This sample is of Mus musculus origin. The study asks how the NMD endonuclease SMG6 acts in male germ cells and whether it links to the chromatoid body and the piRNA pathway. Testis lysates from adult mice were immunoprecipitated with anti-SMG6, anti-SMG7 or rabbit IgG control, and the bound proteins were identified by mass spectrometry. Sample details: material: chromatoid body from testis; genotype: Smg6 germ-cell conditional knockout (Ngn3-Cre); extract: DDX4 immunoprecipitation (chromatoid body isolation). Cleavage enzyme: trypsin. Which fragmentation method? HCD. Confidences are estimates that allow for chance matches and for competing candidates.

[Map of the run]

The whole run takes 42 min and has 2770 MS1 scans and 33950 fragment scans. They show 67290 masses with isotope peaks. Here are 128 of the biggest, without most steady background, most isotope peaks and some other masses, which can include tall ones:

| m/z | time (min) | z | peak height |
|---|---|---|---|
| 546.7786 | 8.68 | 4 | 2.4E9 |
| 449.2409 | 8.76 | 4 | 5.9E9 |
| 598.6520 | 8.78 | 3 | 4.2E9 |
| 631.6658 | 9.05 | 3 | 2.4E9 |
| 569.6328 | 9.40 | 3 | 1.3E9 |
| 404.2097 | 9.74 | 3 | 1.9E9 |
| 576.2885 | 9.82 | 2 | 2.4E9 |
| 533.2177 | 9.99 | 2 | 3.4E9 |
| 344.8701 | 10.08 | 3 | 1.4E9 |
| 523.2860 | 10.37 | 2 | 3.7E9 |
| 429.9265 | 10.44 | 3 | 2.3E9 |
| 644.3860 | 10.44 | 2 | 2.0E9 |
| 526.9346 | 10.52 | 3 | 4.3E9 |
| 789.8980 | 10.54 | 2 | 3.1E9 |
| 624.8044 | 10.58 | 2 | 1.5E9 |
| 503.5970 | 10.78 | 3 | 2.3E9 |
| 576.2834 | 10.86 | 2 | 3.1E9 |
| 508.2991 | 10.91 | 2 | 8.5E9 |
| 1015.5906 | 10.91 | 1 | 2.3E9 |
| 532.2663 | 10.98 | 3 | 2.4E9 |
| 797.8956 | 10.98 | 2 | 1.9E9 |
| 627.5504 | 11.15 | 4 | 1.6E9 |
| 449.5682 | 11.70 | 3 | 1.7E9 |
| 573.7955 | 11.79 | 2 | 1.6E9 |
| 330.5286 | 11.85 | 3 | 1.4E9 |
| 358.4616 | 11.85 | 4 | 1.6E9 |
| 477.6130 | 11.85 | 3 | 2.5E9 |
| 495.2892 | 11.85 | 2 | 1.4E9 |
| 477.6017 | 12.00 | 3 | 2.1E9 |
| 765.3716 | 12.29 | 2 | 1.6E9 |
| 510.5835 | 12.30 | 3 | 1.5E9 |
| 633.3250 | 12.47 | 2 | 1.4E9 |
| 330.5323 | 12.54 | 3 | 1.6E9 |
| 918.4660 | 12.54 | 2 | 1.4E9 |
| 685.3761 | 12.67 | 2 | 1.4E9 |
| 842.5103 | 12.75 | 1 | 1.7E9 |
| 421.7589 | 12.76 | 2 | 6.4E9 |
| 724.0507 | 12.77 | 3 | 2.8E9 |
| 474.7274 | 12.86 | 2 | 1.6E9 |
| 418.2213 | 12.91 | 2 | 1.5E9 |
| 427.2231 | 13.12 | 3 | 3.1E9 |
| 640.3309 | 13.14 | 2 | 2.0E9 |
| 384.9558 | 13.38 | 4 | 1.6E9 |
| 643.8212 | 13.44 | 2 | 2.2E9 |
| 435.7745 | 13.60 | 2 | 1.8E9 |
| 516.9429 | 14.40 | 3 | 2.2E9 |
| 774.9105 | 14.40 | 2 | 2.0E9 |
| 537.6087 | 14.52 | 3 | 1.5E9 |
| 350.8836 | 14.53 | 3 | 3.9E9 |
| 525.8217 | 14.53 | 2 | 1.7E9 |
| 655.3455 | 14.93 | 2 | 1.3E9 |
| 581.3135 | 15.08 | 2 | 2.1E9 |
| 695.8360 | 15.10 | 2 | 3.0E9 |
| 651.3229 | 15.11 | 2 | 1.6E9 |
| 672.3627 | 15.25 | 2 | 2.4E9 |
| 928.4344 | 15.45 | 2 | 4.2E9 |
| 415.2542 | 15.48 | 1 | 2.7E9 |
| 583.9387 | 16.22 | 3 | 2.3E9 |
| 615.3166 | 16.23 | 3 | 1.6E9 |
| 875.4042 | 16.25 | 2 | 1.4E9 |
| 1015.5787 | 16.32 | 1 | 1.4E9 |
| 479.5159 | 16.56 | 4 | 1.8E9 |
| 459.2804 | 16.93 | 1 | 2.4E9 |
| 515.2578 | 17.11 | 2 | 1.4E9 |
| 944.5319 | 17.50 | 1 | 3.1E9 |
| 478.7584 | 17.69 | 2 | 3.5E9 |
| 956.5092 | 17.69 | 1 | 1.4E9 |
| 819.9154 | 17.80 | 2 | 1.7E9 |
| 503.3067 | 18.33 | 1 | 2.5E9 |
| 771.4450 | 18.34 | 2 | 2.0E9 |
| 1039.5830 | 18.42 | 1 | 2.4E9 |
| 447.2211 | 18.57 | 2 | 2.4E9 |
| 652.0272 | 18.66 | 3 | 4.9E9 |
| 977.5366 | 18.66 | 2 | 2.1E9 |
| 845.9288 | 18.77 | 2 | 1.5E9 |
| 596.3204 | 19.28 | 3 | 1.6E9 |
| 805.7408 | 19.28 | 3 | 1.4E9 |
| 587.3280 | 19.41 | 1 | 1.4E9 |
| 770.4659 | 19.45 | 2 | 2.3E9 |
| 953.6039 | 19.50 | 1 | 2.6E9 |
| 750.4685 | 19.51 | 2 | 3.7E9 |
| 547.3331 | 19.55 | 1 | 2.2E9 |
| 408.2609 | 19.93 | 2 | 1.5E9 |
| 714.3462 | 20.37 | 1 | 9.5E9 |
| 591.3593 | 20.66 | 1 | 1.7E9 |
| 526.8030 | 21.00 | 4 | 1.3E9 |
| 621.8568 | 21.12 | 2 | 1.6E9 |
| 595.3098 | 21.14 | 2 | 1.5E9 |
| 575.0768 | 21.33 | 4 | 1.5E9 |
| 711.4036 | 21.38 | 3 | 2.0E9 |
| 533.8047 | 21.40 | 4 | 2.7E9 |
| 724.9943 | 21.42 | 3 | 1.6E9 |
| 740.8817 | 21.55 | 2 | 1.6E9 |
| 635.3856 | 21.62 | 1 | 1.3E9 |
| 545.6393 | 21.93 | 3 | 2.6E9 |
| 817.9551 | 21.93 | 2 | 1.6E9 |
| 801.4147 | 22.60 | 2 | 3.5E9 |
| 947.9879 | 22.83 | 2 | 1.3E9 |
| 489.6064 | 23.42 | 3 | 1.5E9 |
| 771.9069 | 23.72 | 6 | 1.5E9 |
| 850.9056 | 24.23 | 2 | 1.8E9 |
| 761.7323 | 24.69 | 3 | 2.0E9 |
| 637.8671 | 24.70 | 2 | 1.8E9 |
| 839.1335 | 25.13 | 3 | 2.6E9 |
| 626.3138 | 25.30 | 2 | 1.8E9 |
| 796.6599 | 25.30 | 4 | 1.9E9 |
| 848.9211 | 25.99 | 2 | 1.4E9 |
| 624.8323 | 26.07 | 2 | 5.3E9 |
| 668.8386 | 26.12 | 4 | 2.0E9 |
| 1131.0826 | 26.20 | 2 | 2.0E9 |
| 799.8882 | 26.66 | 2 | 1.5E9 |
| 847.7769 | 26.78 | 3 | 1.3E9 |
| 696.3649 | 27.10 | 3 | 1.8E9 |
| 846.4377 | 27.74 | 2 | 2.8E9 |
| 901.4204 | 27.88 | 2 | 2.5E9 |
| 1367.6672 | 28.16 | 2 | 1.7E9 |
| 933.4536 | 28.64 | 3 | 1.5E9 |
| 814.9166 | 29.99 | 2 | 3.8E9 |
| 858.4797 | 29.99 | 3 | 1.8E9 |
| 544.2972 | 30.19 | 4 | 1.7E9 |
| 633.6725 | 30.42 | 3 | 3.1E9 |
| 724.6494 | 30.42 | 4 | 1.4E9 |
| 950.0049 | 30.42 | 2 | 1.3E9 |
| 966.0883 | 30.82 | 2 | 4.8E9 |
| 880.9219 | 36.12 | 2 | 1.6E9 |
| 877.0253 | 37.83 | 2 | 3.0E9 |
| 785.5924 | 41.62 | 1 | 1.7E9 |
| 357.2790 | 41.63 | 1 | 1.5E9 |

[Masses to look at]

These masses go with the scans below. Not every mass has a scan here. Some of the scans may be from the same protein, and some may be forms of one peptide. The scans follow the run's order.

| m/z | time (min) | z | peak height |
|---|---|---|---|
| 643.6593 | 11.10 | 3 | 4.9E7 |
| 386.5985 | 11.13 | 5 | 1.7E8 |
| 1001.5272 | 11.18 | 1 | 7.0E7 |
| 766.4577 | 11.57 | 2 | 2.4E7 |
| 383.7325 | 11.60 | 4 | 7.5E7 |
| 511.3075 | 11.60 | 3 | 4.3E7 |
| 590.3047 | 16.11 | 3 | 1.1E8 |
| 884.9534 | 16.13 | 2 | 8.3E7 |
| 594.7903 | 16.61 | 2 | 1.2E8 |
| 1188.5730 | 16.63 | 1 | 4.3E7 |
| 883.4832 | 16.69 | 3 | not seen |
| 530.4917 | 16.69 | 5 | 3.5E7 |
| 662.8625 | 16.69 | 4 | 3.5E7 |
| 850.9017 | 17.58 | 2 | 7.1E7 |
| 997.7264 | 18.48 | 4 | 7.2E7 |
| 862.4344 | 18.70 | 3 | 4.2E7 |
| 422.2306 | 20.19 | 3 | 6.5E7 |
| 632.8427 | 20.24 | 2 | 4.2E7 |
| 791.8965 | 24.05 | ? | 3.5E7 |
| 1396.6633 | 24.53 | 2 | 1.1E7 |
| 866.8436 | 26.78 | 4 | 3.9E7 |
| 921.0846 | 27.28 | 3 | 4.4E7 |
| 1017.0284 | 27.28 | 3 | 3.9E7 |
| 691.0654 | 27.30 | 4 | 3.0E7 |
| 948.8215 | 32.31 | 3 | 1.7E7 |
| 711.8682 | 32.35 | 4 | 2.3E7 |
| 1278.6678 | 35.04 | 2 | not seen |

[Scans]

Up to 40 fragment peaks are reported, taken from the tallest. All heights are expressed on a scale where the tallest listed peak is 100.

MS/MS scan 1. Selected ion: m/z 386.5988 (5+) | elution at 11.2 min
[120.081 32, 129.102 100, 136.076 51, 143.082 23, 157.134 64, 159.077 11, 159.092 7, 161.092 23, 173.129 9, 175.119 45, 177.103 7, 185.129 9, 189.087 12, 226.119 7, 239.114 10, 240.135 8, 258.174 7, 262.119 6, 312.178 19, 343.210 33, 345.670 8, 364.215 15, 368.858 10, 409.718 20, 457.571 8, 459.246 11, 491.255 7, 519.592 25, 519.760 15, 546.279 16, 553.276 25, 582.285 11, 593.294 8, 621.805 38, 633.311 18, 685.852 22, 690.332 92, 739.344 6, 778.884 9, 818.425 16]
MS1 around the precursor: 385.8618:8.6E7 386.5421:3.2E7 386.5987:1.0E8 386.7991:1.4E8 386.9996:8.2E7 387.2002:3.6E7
Top candidate: ALSTGEKGFGYKGSSFHR
Probability: 99%
Marked peaks: imm(F) = 120.081, imm(Y) = 136.076, a2 = 157.134, int. TG = 159.077, int. ST-28 = 161.092, y1 = 175.119, b2 = 185.129, int. ST = 189.087, int. GFG = 262.119, y2 = 312.178, y6^2 = 345.670, y7^2 = 409.718, y12^3 = 457.571, y3 = 459.246, y14^3 = 519.592, y9^2 = 519.760, y4 = 546.279, y15^3 = 553.276, y16^3 = 582.285, y10^2 = 593.294, y11^2 = 621.805, y5 = 633.311, y12^2 = 685.852, y6 = 690.332, y14^2 = 778.884, y7 = 818.425

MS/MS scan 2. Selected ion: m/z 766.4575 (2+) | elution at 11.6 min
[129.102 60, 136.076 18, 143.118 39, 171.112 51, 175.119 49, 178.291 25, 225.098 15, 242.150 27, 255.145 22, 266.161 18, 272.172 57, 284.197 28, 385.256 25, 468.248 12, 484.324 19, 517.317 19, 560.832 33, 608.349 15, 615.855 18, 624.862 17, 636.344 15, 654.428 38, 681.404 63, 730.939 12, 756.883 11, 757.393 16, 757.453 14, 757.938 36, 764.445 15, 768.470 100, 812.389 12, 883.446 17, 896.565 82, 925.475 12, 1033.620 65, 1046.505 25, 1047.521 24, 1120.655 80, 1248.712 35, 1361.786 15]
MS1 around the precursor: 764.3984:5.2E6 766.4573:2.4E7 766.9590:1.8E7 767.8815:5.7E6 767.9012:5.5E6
Top candidate: AVLQSHKNGIVLPR
Probability: 99%
Marked peaks: a2 = 143.118, b2 = 171.112, y1 = 175.119, int. SH = 225.098, int. LQ = 242.150, y2-17 = 255.145, int. HK = 266.161, y2 = 272.172, b3 = 284.197, y3 = 385.256, b9^2 = 468.248, y4 = 484.324, y9^2 = 517.317, y10^2 = 560.832, a6 = 608.349, y11-18^2 = 615.855, y11^2 = 624.862, b6 = 636.344, y6 = 654.428, y12^2 = 681.404, y13^2 = 730.939, p-18^2 = 757.453, p-17^2 = 757.938, b7 = 764.445, y7 = 768.470, y8 = 896.565, y9 = 1033.620, y10 = 1120.655, y11 = 1248.712, y12 = 1361.786

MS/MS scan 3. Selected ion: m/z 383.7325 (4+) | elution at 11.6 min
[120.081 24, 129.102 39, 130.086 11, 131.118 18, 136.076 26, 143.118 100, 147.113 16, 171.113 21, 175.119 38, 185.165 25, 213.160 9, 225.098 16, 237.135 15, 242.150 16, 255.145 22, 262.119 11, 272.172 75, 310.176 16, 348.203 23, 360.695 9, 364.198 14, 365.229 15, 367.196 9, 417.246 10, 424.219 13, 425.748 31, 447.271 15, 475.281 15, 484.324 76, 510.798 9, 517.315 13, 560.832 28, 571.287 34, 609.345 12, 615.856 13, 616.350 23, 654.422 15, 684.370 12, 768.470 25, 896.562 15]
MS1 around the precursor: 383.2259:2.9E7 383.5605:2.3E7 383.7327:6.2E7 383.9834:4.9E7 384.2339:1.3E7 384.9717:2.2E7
The same neutral mass as scan 2, at another charge and at about the same time. Shared peaks include that scan's y1, y2, y4, y6, y7, y8, y9^2 and y10^2.
Top candidate: AVLQSHKNGIVLPR
Probability: 99%
Marked peaks: a2 = 143.118, b2 = 171.113, y1 = 175.119, int. VL-28 = 185.165, int. VL = 213.160, int. SH = 225.098, int. LQ = 242.150, y2-17 = 255.145, y2 = 272.172, y4 = 484.324, y9^2 = 517.315, y10^2 = 560.832, y11-18^2 = 615.856, y11-17^2 = 616.350, y6 = 654.422, y7 = 768.470, y8 = 896.562

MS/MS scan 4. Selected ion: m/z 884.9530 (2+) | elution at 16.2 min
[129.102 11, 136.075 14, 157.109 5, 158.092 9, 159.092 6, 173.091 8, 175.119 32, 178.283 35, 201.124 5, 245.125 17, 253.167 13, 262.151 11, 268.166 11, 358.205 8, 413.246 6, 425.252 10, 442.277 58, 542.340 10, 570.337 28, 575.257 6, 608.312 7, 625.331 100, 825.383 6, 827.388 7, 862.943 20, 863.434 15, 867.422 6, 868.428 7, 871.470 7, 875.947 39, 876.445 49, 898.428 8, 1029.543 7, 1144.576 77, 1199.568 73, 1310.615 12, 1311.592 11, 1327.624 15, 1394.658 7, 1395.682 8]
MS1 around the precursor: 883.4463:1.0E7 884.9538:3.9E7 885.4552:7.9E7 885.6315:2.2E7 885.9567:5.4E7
Top candidate: ATLRQPGFASDYSISR
Probability: 99%
Marked peaks: imm(Y) = 136.075, y1-18 = 157.109, y1-17 = 158.092, b2 = 173.091, y1 = 175.119, int. SI = 201.124, y2-17 = 245.125, y2 = 262.151, b3-18 = 268.166, y3-17 = 358.205, b4-17 = 425.252, b4 = 442.277, a5 = 542.340, b5 = 570.337, y5-17 = 608.312, y5 = 625.331, y7 = 827.388, b8 = 871.470, p-18^2 = 875.947, p-17^2 = 876.445, y8 = 898.428, b10 = 1029.543, b11 = 1144.576, y11 = 1199.568, y12-17 = 1310.615, y12 = 1327.624, b13 = 1394.658

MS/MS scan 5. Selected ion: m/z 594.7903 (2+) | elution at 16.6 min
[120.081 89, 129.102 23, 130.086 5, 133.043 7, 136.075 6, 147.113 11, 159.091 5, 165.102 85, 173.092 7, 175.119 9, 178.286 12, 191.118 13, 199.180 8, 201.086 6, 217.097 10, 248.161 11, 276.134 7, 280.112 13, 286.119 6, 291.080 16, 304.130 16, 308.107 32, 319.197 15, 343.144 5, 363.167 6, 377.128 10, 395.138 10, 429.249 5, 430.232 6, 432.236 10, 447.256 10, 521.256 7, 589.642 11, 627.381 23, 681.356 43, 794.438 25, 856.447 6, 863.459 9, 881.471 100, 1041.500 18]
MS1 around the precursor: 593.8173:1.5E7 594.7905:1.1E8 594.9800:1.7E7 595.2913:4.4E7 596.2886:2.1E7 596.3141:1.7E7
Top candidate: FC(+57.02)SLSFQATK
Probability: 99%
Marked peaks: imm(F) = 120.081, y1-18 = 129.102, y1-17 = 130.086, imm(C(cam)) = 133.043, y1 = 147.113, int. AT = 173.092, y2 = 248.161, int. FQ = 276.134, a2 = 280.112, b2 = 308.107, y3 = 319.197, int. SFQ = 363.167, b3-18 = 377.128, b3 = 395.138, y4-18 = 429.249, y4-17 = 430.232, y8-18^2 = 432.236, y4 = 447.256, y9^2 = 521.256, y6 = 681.356, y7 = 794.438, y8-18 = 863.459, y8 = 881.471, y9 = 1041.500

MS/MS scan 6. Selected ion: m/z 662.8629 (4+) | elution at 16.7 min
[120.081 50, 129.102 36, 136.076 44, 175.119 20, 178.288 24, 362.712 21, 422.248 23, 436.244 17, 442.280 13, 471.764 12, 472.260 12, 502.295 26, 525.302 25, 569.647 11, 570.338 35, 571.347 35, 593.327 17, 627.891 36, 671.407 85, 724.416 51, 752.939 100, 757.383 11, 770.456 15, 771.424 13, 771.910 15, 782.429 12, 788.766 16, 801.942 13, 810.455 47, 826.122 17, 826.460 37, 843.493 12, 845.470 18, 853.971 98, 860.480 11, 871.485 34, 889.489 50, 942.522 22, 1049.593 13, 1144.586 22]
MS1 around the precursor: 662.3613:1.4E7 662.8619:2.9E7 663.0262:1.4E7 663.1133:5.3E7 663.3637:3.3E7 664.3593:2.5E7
Against scan 4, the neutral mass is about 879.53 Da heavier. Shared peaks include that scan's b4, b5, b8, b11 and y1.
Top candidate: ATLRQPGFASDYSISRKPNSALLR
Probability: 99%
Marked peaks: imm(F) = 120.081, imm(Y) = 136.076, y1 = 175.119, b7^2 = 362.712, b8^2 = 436.244, b4 = 442.280, b9^2 = 471.764, y13^3 = 502.295, y15^3 = 569.647, b5 = 570.338, y10^2 = 571.347, y16^3 = 593.327, y11^2 = 627.891, y12^2 = 671.407, b7 = 724.416, y13^2 = 752.939, y7 = 770.456, y14-17^2 = 801.942, y14^2 = 810.455, y22^3 = 826.122, y22^3 isotope = 826.460, a8 = 843.493, y15^2 = 853.971, b8 = 871.485, y16^2 = 889.489, b9 = 942.522, b11 = 1144.586

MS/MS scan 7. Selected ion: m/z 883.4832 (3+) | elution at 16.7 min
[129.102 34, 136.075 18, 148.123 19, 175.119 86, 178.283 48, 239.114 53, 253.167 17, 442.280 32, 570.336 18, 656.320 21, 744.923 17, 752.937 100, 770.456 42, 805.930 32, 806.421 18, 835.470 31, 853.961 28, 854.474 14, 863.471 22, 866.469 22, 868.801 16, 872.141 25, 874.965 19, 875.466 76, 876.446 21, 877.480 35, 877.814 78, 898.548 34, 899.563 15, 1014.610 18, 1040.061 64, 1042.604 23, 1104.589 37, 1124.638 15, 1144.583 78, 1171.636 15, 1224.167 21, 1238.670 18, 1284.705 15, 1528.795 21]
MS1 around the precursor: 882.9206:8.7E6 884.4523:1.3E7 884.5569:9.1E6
Same neutral mass as scan 6, at another charge and at about the same time. Recurring here: that scan's b4, b5, b11, y1, y7, y13^2 and y15^2.
Top candidate: ATLRQPGFASDYSISRKPNSALLR
Probability: 90%
Marked peaks: imm(Y) = 136.075, y1 = 175.119, b4 = 442.280, b5 = 570.336, y13^2 = 752.937, y7 = 770.456, y15^2 = 853.961, p-18^3 = 877.480, p-17^3 = 877.814, y8 = 898.548, y19^2 = 1040.061, y10-17 = 1124.638, b11 = 1144.583, y22^2 = 1238.670

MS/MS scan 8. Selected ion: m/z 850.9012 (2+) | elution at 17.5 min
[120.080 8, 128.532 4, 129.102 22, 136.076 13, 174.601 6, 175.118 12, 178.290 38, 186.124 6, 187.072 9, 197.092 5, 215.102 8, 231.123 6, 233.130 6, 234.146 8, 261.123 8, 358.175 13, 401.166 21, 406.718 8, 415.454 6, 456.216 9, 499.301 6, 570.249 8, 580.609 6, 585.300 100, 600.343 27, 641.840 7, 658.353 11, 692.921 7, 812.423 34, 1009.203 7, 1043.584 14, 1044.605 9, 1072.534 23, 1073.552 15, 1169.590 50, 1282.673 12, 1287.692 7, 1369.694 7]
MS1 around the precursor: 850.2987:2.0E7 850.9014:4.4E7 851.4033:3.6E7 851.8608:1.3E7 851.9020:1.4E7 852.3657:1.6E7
Top candidate: ADVDMPPYPDTPVQR
Probability: 99%
Marked peaks: imm(Y) = 136.076, y1 = 175.118, b2 = 187.072, int. DV = 215.102, int. PY-28 = 233.130, int. PY = 261.123, int. PPY = 358.175, b4 = 401.166, y7^2 = 406.718, y4 = 499.301, y10^2 = 585.300, y5 = 600.343, y7 = 812.423, y9 = 1072.534, y10 = 1169.590

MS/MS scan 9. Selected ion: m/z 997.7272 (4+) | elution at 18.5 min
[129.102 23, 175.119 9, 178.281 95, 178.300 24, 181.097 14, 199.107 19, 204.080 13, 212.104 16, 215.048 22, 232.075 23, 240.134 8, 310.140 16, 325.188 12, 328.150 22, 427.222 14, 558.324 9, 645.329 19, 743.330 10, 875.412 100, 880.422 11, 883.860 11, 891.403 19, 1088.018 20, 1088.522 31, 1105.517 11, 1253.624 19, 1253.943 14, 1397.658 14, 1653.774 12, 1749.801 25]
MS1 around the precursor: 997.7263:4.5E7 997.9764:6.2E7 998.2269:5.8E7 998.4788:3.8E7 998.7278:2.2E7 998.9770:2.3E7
Top candidate: AC(+57.02)PTEVNDNLNQTVEKPNITPPASYTNKMDEVQNR
Probability: 60%
Marked peaks: y1 = 175.119, a2 = 204.080, b2 = 232.075, int. PTE-18 = 310.140, int. PNI = 325.188, int. PTE = 328.150, int. PTEV = 427.222, y5 = 645.329, y6-17 = 743.330, y15^2 = 875.412, y7 = 891.403, y19^2 = 1088.018, y19^2 isotope = 1088.522, y11 = 1397.658, y15 = 1749.801

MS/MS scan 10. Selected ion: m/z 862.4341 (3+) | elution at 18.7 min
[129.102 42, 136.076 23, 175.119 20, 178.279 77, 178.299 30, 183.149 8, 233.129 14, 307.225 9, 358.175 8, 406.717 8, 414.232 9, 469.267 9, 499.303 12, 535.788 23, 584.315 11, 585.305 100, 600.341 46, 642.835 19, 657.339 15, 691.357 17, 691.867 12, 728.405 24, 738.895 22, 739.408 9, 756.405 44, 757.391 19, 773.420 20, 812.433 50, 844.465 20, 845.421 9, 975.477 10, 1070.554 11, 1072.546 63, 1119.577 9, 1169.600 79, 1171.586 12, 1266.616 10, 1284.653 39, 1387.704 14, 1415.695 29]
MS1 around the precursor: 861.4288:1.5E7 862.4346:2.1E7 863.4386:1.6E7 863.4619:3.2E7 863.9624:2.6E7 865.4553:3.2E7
Top candidate: DRGSALGVKADVDMPPYPDTPVQR at M+1
Probability: 90%
Marked peaks: imm(Y) = 136.076, y1 = 175.119, int. PPY = 358.175, y7^2 = 406.717, b10-18^2 = 469.267, y4 = 499.303, b11^2 = 535.788, y10^2 = 585.305, y5 = 600.341, b13^2 = 642.835, b7 = 657.339, a8 = 728.405, b8 = 756.405, y7 = 812.433, y8 = 975.477, b11 = 1070.554, y9 = 1072.546, y21-18^2 = 1119.577, y10 = 1169.600, b13 = 1284.653, a14 = 1387.704, b14 = 1415.695

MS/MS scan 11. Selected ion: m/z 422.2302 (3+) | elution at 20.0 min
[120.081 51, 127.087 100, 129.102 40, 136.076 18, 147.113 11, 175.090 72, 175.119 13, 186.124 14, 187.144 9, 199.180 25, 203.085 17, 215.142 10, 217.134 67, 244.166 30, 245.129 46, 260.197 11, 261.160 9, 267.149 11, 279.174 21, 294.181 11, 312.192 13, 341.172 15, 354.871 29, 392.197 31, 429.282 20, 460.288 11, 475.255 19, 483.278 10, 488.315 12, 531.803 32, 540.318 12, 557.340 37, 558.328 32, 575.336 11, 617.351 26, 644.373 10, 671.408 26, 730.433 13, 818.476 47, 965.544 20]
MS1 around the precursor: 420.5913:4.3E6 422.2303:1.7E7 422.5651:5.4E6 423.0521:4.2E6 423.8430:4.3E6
Top candidate: AMPFFLEGKPK
Probability: 99%
Marked peaks: imm(F) = 120.081, y1-18 = 129.102, y1 = 147.113, a2 = 175.090, b2 = 203.085, y4^2 = 215.142, y2 = 244.166, y9^3 = 354.871, int. PFF = 392.197, y4 = 429.282, y8^2 = 483.278, y9^2 = 531.803, y5-18 = 540.318, y5 = 558.328, y6 = 671.408, y7 = 818.476, y8 = 965.544

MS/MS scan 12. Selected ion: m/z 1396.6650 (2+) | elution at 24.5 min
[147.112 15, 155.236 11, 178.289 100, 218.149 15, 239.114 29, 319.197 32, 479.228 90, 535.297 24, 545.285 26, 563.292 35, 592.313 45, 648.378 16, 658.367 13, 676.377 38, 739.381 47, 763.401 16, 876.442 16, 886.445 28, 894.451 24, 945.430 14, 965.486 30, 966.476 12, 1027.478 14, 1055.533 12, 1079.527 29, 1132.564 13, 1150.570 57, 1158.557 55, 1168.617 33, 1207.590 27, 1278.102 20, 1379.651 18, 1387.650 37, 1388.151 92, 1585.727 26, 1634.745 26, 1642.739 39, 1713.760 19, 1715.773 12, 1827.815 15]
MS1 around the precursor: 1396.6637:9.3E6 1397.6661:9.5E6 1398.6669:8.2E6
Top candidate: HTGPGILSMANAGPNTN(+0.98)GSQFFIC(+57.02)TAK
Probability: 95%
Marked peaks: y1 = 147.112, y2 = 218.149, b2 = 239.114, y3 = 319.197, y4 = 479.228, a6 = 535.297, b6-18 = 545.285, b6 = 563.292, y5 = 592.313, a7 = 648.378, b7-18 = 658.367, b7 = 676.377, y6 = 739.381, b8 = 763.401, b9-18 = 876.442, y7 = 886.445, b9 = 894.451, b20-17^2 = 945.430, b10 = 965.486, b21^2 = 1027.478, b11 = 1079.527, b12-18 = 1132.564, b12 = 1150.570, y10 = 1158.557, b13 = 1207.590, p-18^2 = 1387.650, p-17^2 = 1388.151, y14 = 1585.727, b17 = 1634.745, y15 = 1642.739, y16 = 1713.760, y17 = 1827.815

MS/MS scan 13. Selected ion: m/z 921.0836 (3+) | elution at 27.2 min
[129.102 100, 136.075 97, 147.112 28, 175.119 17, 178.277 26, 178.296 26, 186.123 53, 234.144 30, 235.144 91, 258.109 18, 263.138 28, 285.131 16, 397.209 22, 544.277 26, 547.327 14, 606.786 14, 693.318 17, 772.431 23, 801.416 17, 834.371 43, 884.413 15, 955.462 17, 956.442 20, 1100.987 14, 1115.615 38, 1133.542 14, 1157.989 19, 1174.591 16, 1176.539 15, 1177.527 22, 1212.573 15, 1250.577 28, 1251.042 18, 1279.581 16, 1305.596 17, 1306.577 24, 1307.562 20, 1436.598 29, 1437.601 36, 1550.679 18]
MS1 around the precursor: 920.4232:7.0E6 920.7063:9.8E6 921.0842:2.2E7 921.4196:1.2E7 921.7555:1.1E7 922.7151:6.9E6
Top candidate: YVGKDYSAAQELMEDEMKEFYSK
Probability: 99%
Marked peaks: y1-18 = 129.102, imm(Y) = 136.075, y1 = 147.112, int. GK = 186.123, y2 = 234.144, a2 = 235.144, int. QE = 258.109, b2 = 263.138, y3 = 397.209, y4 = 544.277, b11^2 = 606.786, y6 = 801.416, b8 = 884.413, b9 = 955.462, b19-17^2 = 1100.987, y9 = 1176.539, b11 = 1212.573, y11 = 1436.598, y11 isotope = 1437.601

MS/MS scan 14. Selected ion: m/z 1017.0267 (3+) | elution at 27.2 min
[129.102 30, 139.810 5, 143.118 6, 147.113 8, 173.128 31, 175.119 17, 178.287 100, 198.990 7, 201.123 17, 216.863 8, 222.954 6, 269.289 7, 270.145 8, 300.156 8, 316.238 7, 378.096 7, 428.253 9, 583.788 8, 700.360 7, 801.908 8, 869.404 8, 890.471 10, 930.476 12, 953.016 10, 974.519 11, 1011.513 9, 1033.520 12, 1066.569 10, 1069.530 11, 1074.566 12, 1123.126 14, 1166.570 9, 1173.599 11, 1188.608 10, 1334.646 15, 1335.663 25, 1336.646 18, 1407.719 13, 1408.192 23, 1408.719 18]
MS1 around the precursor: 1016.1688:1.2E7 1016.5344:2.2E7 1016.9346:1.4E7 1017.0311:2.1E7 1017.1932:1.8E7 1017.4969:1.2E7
Top candidate: no confident match

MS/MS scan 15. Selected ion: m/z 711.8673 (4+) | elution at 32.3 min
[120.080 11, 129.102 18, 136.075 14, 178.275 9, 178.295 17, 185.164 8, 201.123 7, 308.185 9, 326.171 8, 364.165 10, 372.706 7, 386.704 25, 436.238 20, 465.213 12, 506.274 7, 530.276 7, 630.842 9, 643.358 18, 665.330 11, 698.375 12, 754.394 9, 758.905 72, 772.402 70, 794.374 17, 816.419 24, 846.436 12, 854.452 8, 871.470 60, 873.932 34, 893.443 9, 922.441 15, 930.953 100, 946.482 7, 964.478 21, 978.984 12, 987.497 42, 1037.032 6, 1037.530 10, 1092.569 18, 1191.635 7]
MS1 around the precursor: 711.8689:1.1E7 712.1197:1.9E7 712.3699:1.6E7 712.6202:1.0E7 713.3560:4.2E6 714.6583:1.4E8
Top candidate: C(+57.02)KLAGLEVLNDDPDLVKAVESLTC(+57.02)GK
Probability: 99%
Marked peaks: y1-18 = 129.102, int. SL = 201.123, int. PDL = 326.171, y3 = 364.165, b7^2 = 386.704, b8^2 = 436.238, y4 = 465.213, y14^3 = 506.274, b5 = 530.276, b6 = 643.358, y6 = 665.330, b7-18 = 754.394, y14^2 = 758.905, b7 = 772.402, y7 = 794.374, y15^2 = 816.419, b8-17 = 854.452, b8 = 871.470, y16^2 = 873.932, y8 = 893.443, y17-17^2 = 922.441, y17^2 = 930.953, y9 = 964.478, y18-17^2 = 978.984, y18^2 = 987.497, y19^2 = 1037.032, y19^2 isotope = 1037.530, y10 = 1092.569, y11 = 1191.635

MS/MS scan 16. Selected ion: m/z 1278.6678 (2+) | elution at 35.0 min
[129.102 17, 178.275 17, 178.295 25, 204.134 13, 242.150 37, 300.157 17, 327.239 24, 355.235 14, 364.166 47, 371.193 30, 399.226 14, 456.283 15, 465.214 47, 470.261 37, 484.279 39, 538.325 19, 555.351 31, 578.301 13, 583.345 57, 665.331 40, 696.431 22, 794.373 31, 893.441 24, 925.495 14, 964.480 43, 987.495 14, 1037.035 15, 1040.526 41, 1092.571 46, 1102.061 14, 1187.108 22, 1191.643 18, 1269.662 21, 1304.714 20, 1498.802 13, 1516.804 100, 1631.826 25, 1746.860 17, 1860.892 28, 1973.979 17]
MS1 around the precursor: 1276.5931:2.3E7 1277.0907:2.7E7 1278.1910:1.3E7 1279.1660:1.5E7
Compared with scan 15, the neutral mass is about 288.12 Da lighter. Recurring here: scan 15's y6, y7, y8, y9, y10, y11, y18^2 and y19^2. Moved by the same mass: that scan's b5 to 242.150 (b3 here), b6 to 355.235 (b4 here), b7 to 484.279 (b5 here), b8 to 583.345 (b6 here).
Top candidate: LAGLEVLNDDPDLVKAVESLTC(+57.02)GK
Probability: 99%
Marked peaks: y1-18 = 129.102, y2 = 204.134, b3 = 242.150, int. GLE = 300.157, a4 = 327.239, b4 = 355.235, y3 = 364.166, int. AGLE = 371.193, int. GLEV = 399.226, a5 = 456.283, y4 = 465.214, b5 = 484.279, a6 = 555.351, y5 = 578.301, b6 = 583.345, y6 = 665.331, b7 = 696.431, y7 = 794.373, y8 = 893.441, b9 = 925.495, y9 = 964.480, y18^2 = 987.495, y19^2 = 1037.035, b10 = 1040.526, y10 = 1092.571, y11 = 1191.643, p-18^2 = 1269.662, y12 = 1304.714, y14-18 = 1498.802, y14 = 1516.804, y15 = 1631.826, y16 = 1746.860, y17 = 1860.892, y18 = 1973.979

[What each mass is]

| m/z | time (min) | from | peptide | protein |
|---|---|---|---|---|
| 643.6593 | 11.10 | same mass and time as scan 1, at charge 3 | ALSTGEKGFGYKGSSFHR | Ppia |
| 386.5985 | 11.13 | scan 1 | ALSTGEKGFGYKGSSFHR | Ppia |
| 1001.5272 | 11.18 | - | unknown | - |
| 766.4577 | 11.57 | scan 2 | AVLQSHKNGIVLPR | Tdrd7 |
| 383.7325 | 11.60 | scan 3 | AVLQSHKNGIVLPR | Tdrd7 |
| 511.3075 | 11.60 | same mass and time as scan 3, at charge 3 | AVLQSHKNGIVLPR | Tdrd7 |
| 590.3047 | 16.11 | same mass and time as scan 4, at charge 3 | ATLRQPGFASDYSISR | Tdrd7 |
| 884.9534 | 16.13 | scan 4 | ATLRQPGFASDYSISR | Tdrd7 |
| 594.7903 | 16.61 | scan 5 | FC(+57.02)SLSFQATK | Tdrd7 |
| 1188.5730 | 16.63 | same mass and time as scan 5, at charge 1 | FC(+57.02)SLSFQATK | Tdrd7 |
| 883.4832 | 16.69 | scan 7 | ATLRQPGFASDYSISRKPNSALLR | Tdrd7 |
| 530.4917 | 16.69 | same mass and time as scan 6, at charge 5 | ATLRQPGFASDYSISRKPNSALLR | Tdrd7 |
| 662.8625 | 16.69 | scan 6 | ATLRQPGFASDYSISRKPNSALLR | Tdrd7 |
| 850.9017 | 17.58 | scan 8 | ADVDMPPYPDTPVQR | Tdrd7 |
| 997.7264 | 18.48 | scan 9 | AC(+57.02)PTEVNDNLNQTVEKPNITPPASYTNKMDEVQNR (uncertain) | Tdrd7, if the peptide is right |
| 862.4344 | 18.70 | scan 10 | DRGSALGVKADVDMPPYPDTPVQR at M+1 | Tdrd7 |
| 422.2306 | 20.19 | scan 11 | AMPFFLEGKPK | Tdrd7 |
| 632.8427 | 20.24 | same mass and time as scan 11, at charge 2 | AMPFFLEGKPK | Tdrd7 |
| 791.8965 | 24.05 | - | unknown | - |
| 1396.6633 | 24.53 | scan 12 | HTGPGILSMANAGPNTN(+0.98)GSQFFIC(+57.02)TAK | Ppia |
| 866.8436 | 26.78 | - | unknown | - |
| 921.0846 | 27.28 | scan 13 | YVGKDYSAAQELMEDEMKEFYSK | Tdrd7 |
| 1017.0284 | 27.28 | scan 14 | unknown | - |
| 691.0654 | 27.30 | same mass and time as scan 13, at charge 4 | YVGKDYSAAQELMEDEMKEFYSK | Tdrd7 |
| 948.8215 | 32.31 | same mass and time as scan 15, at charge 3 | C(+57.02)KLAGLEVLNDDPDLVKAVESLTC(+57.02)GK | Tdrd7 |
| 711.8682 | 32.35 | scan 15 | C(+57.02)KLAGLEVLNDDPDLVKAVESLTC(+57.02)GK | Tdrd7 |
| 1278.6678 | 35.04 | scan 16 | LAGLEVLNDDPDLVKAVESLTC(+57.02)GK | Tdrd7 |

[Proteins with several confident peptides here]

- Scans 1 and 12: 2 peptides of Peptidyl-prolyl cis-trans isomerase A (Ppia, P17742). These scans cover residues 38-55 and 92-118 of its 164 residues.
- Scans 2, 3, 4, 5, 6, 7, 8, 10, 11, 13, 15 and 16: 10 peptides of Tudor domain-containing protein 7 (Tdrd7, Q8K1H1). These scans cover residues 13-26, 110-168, 470-492 and 555-590 of its 1086 residues. Scan 9 may belong here too.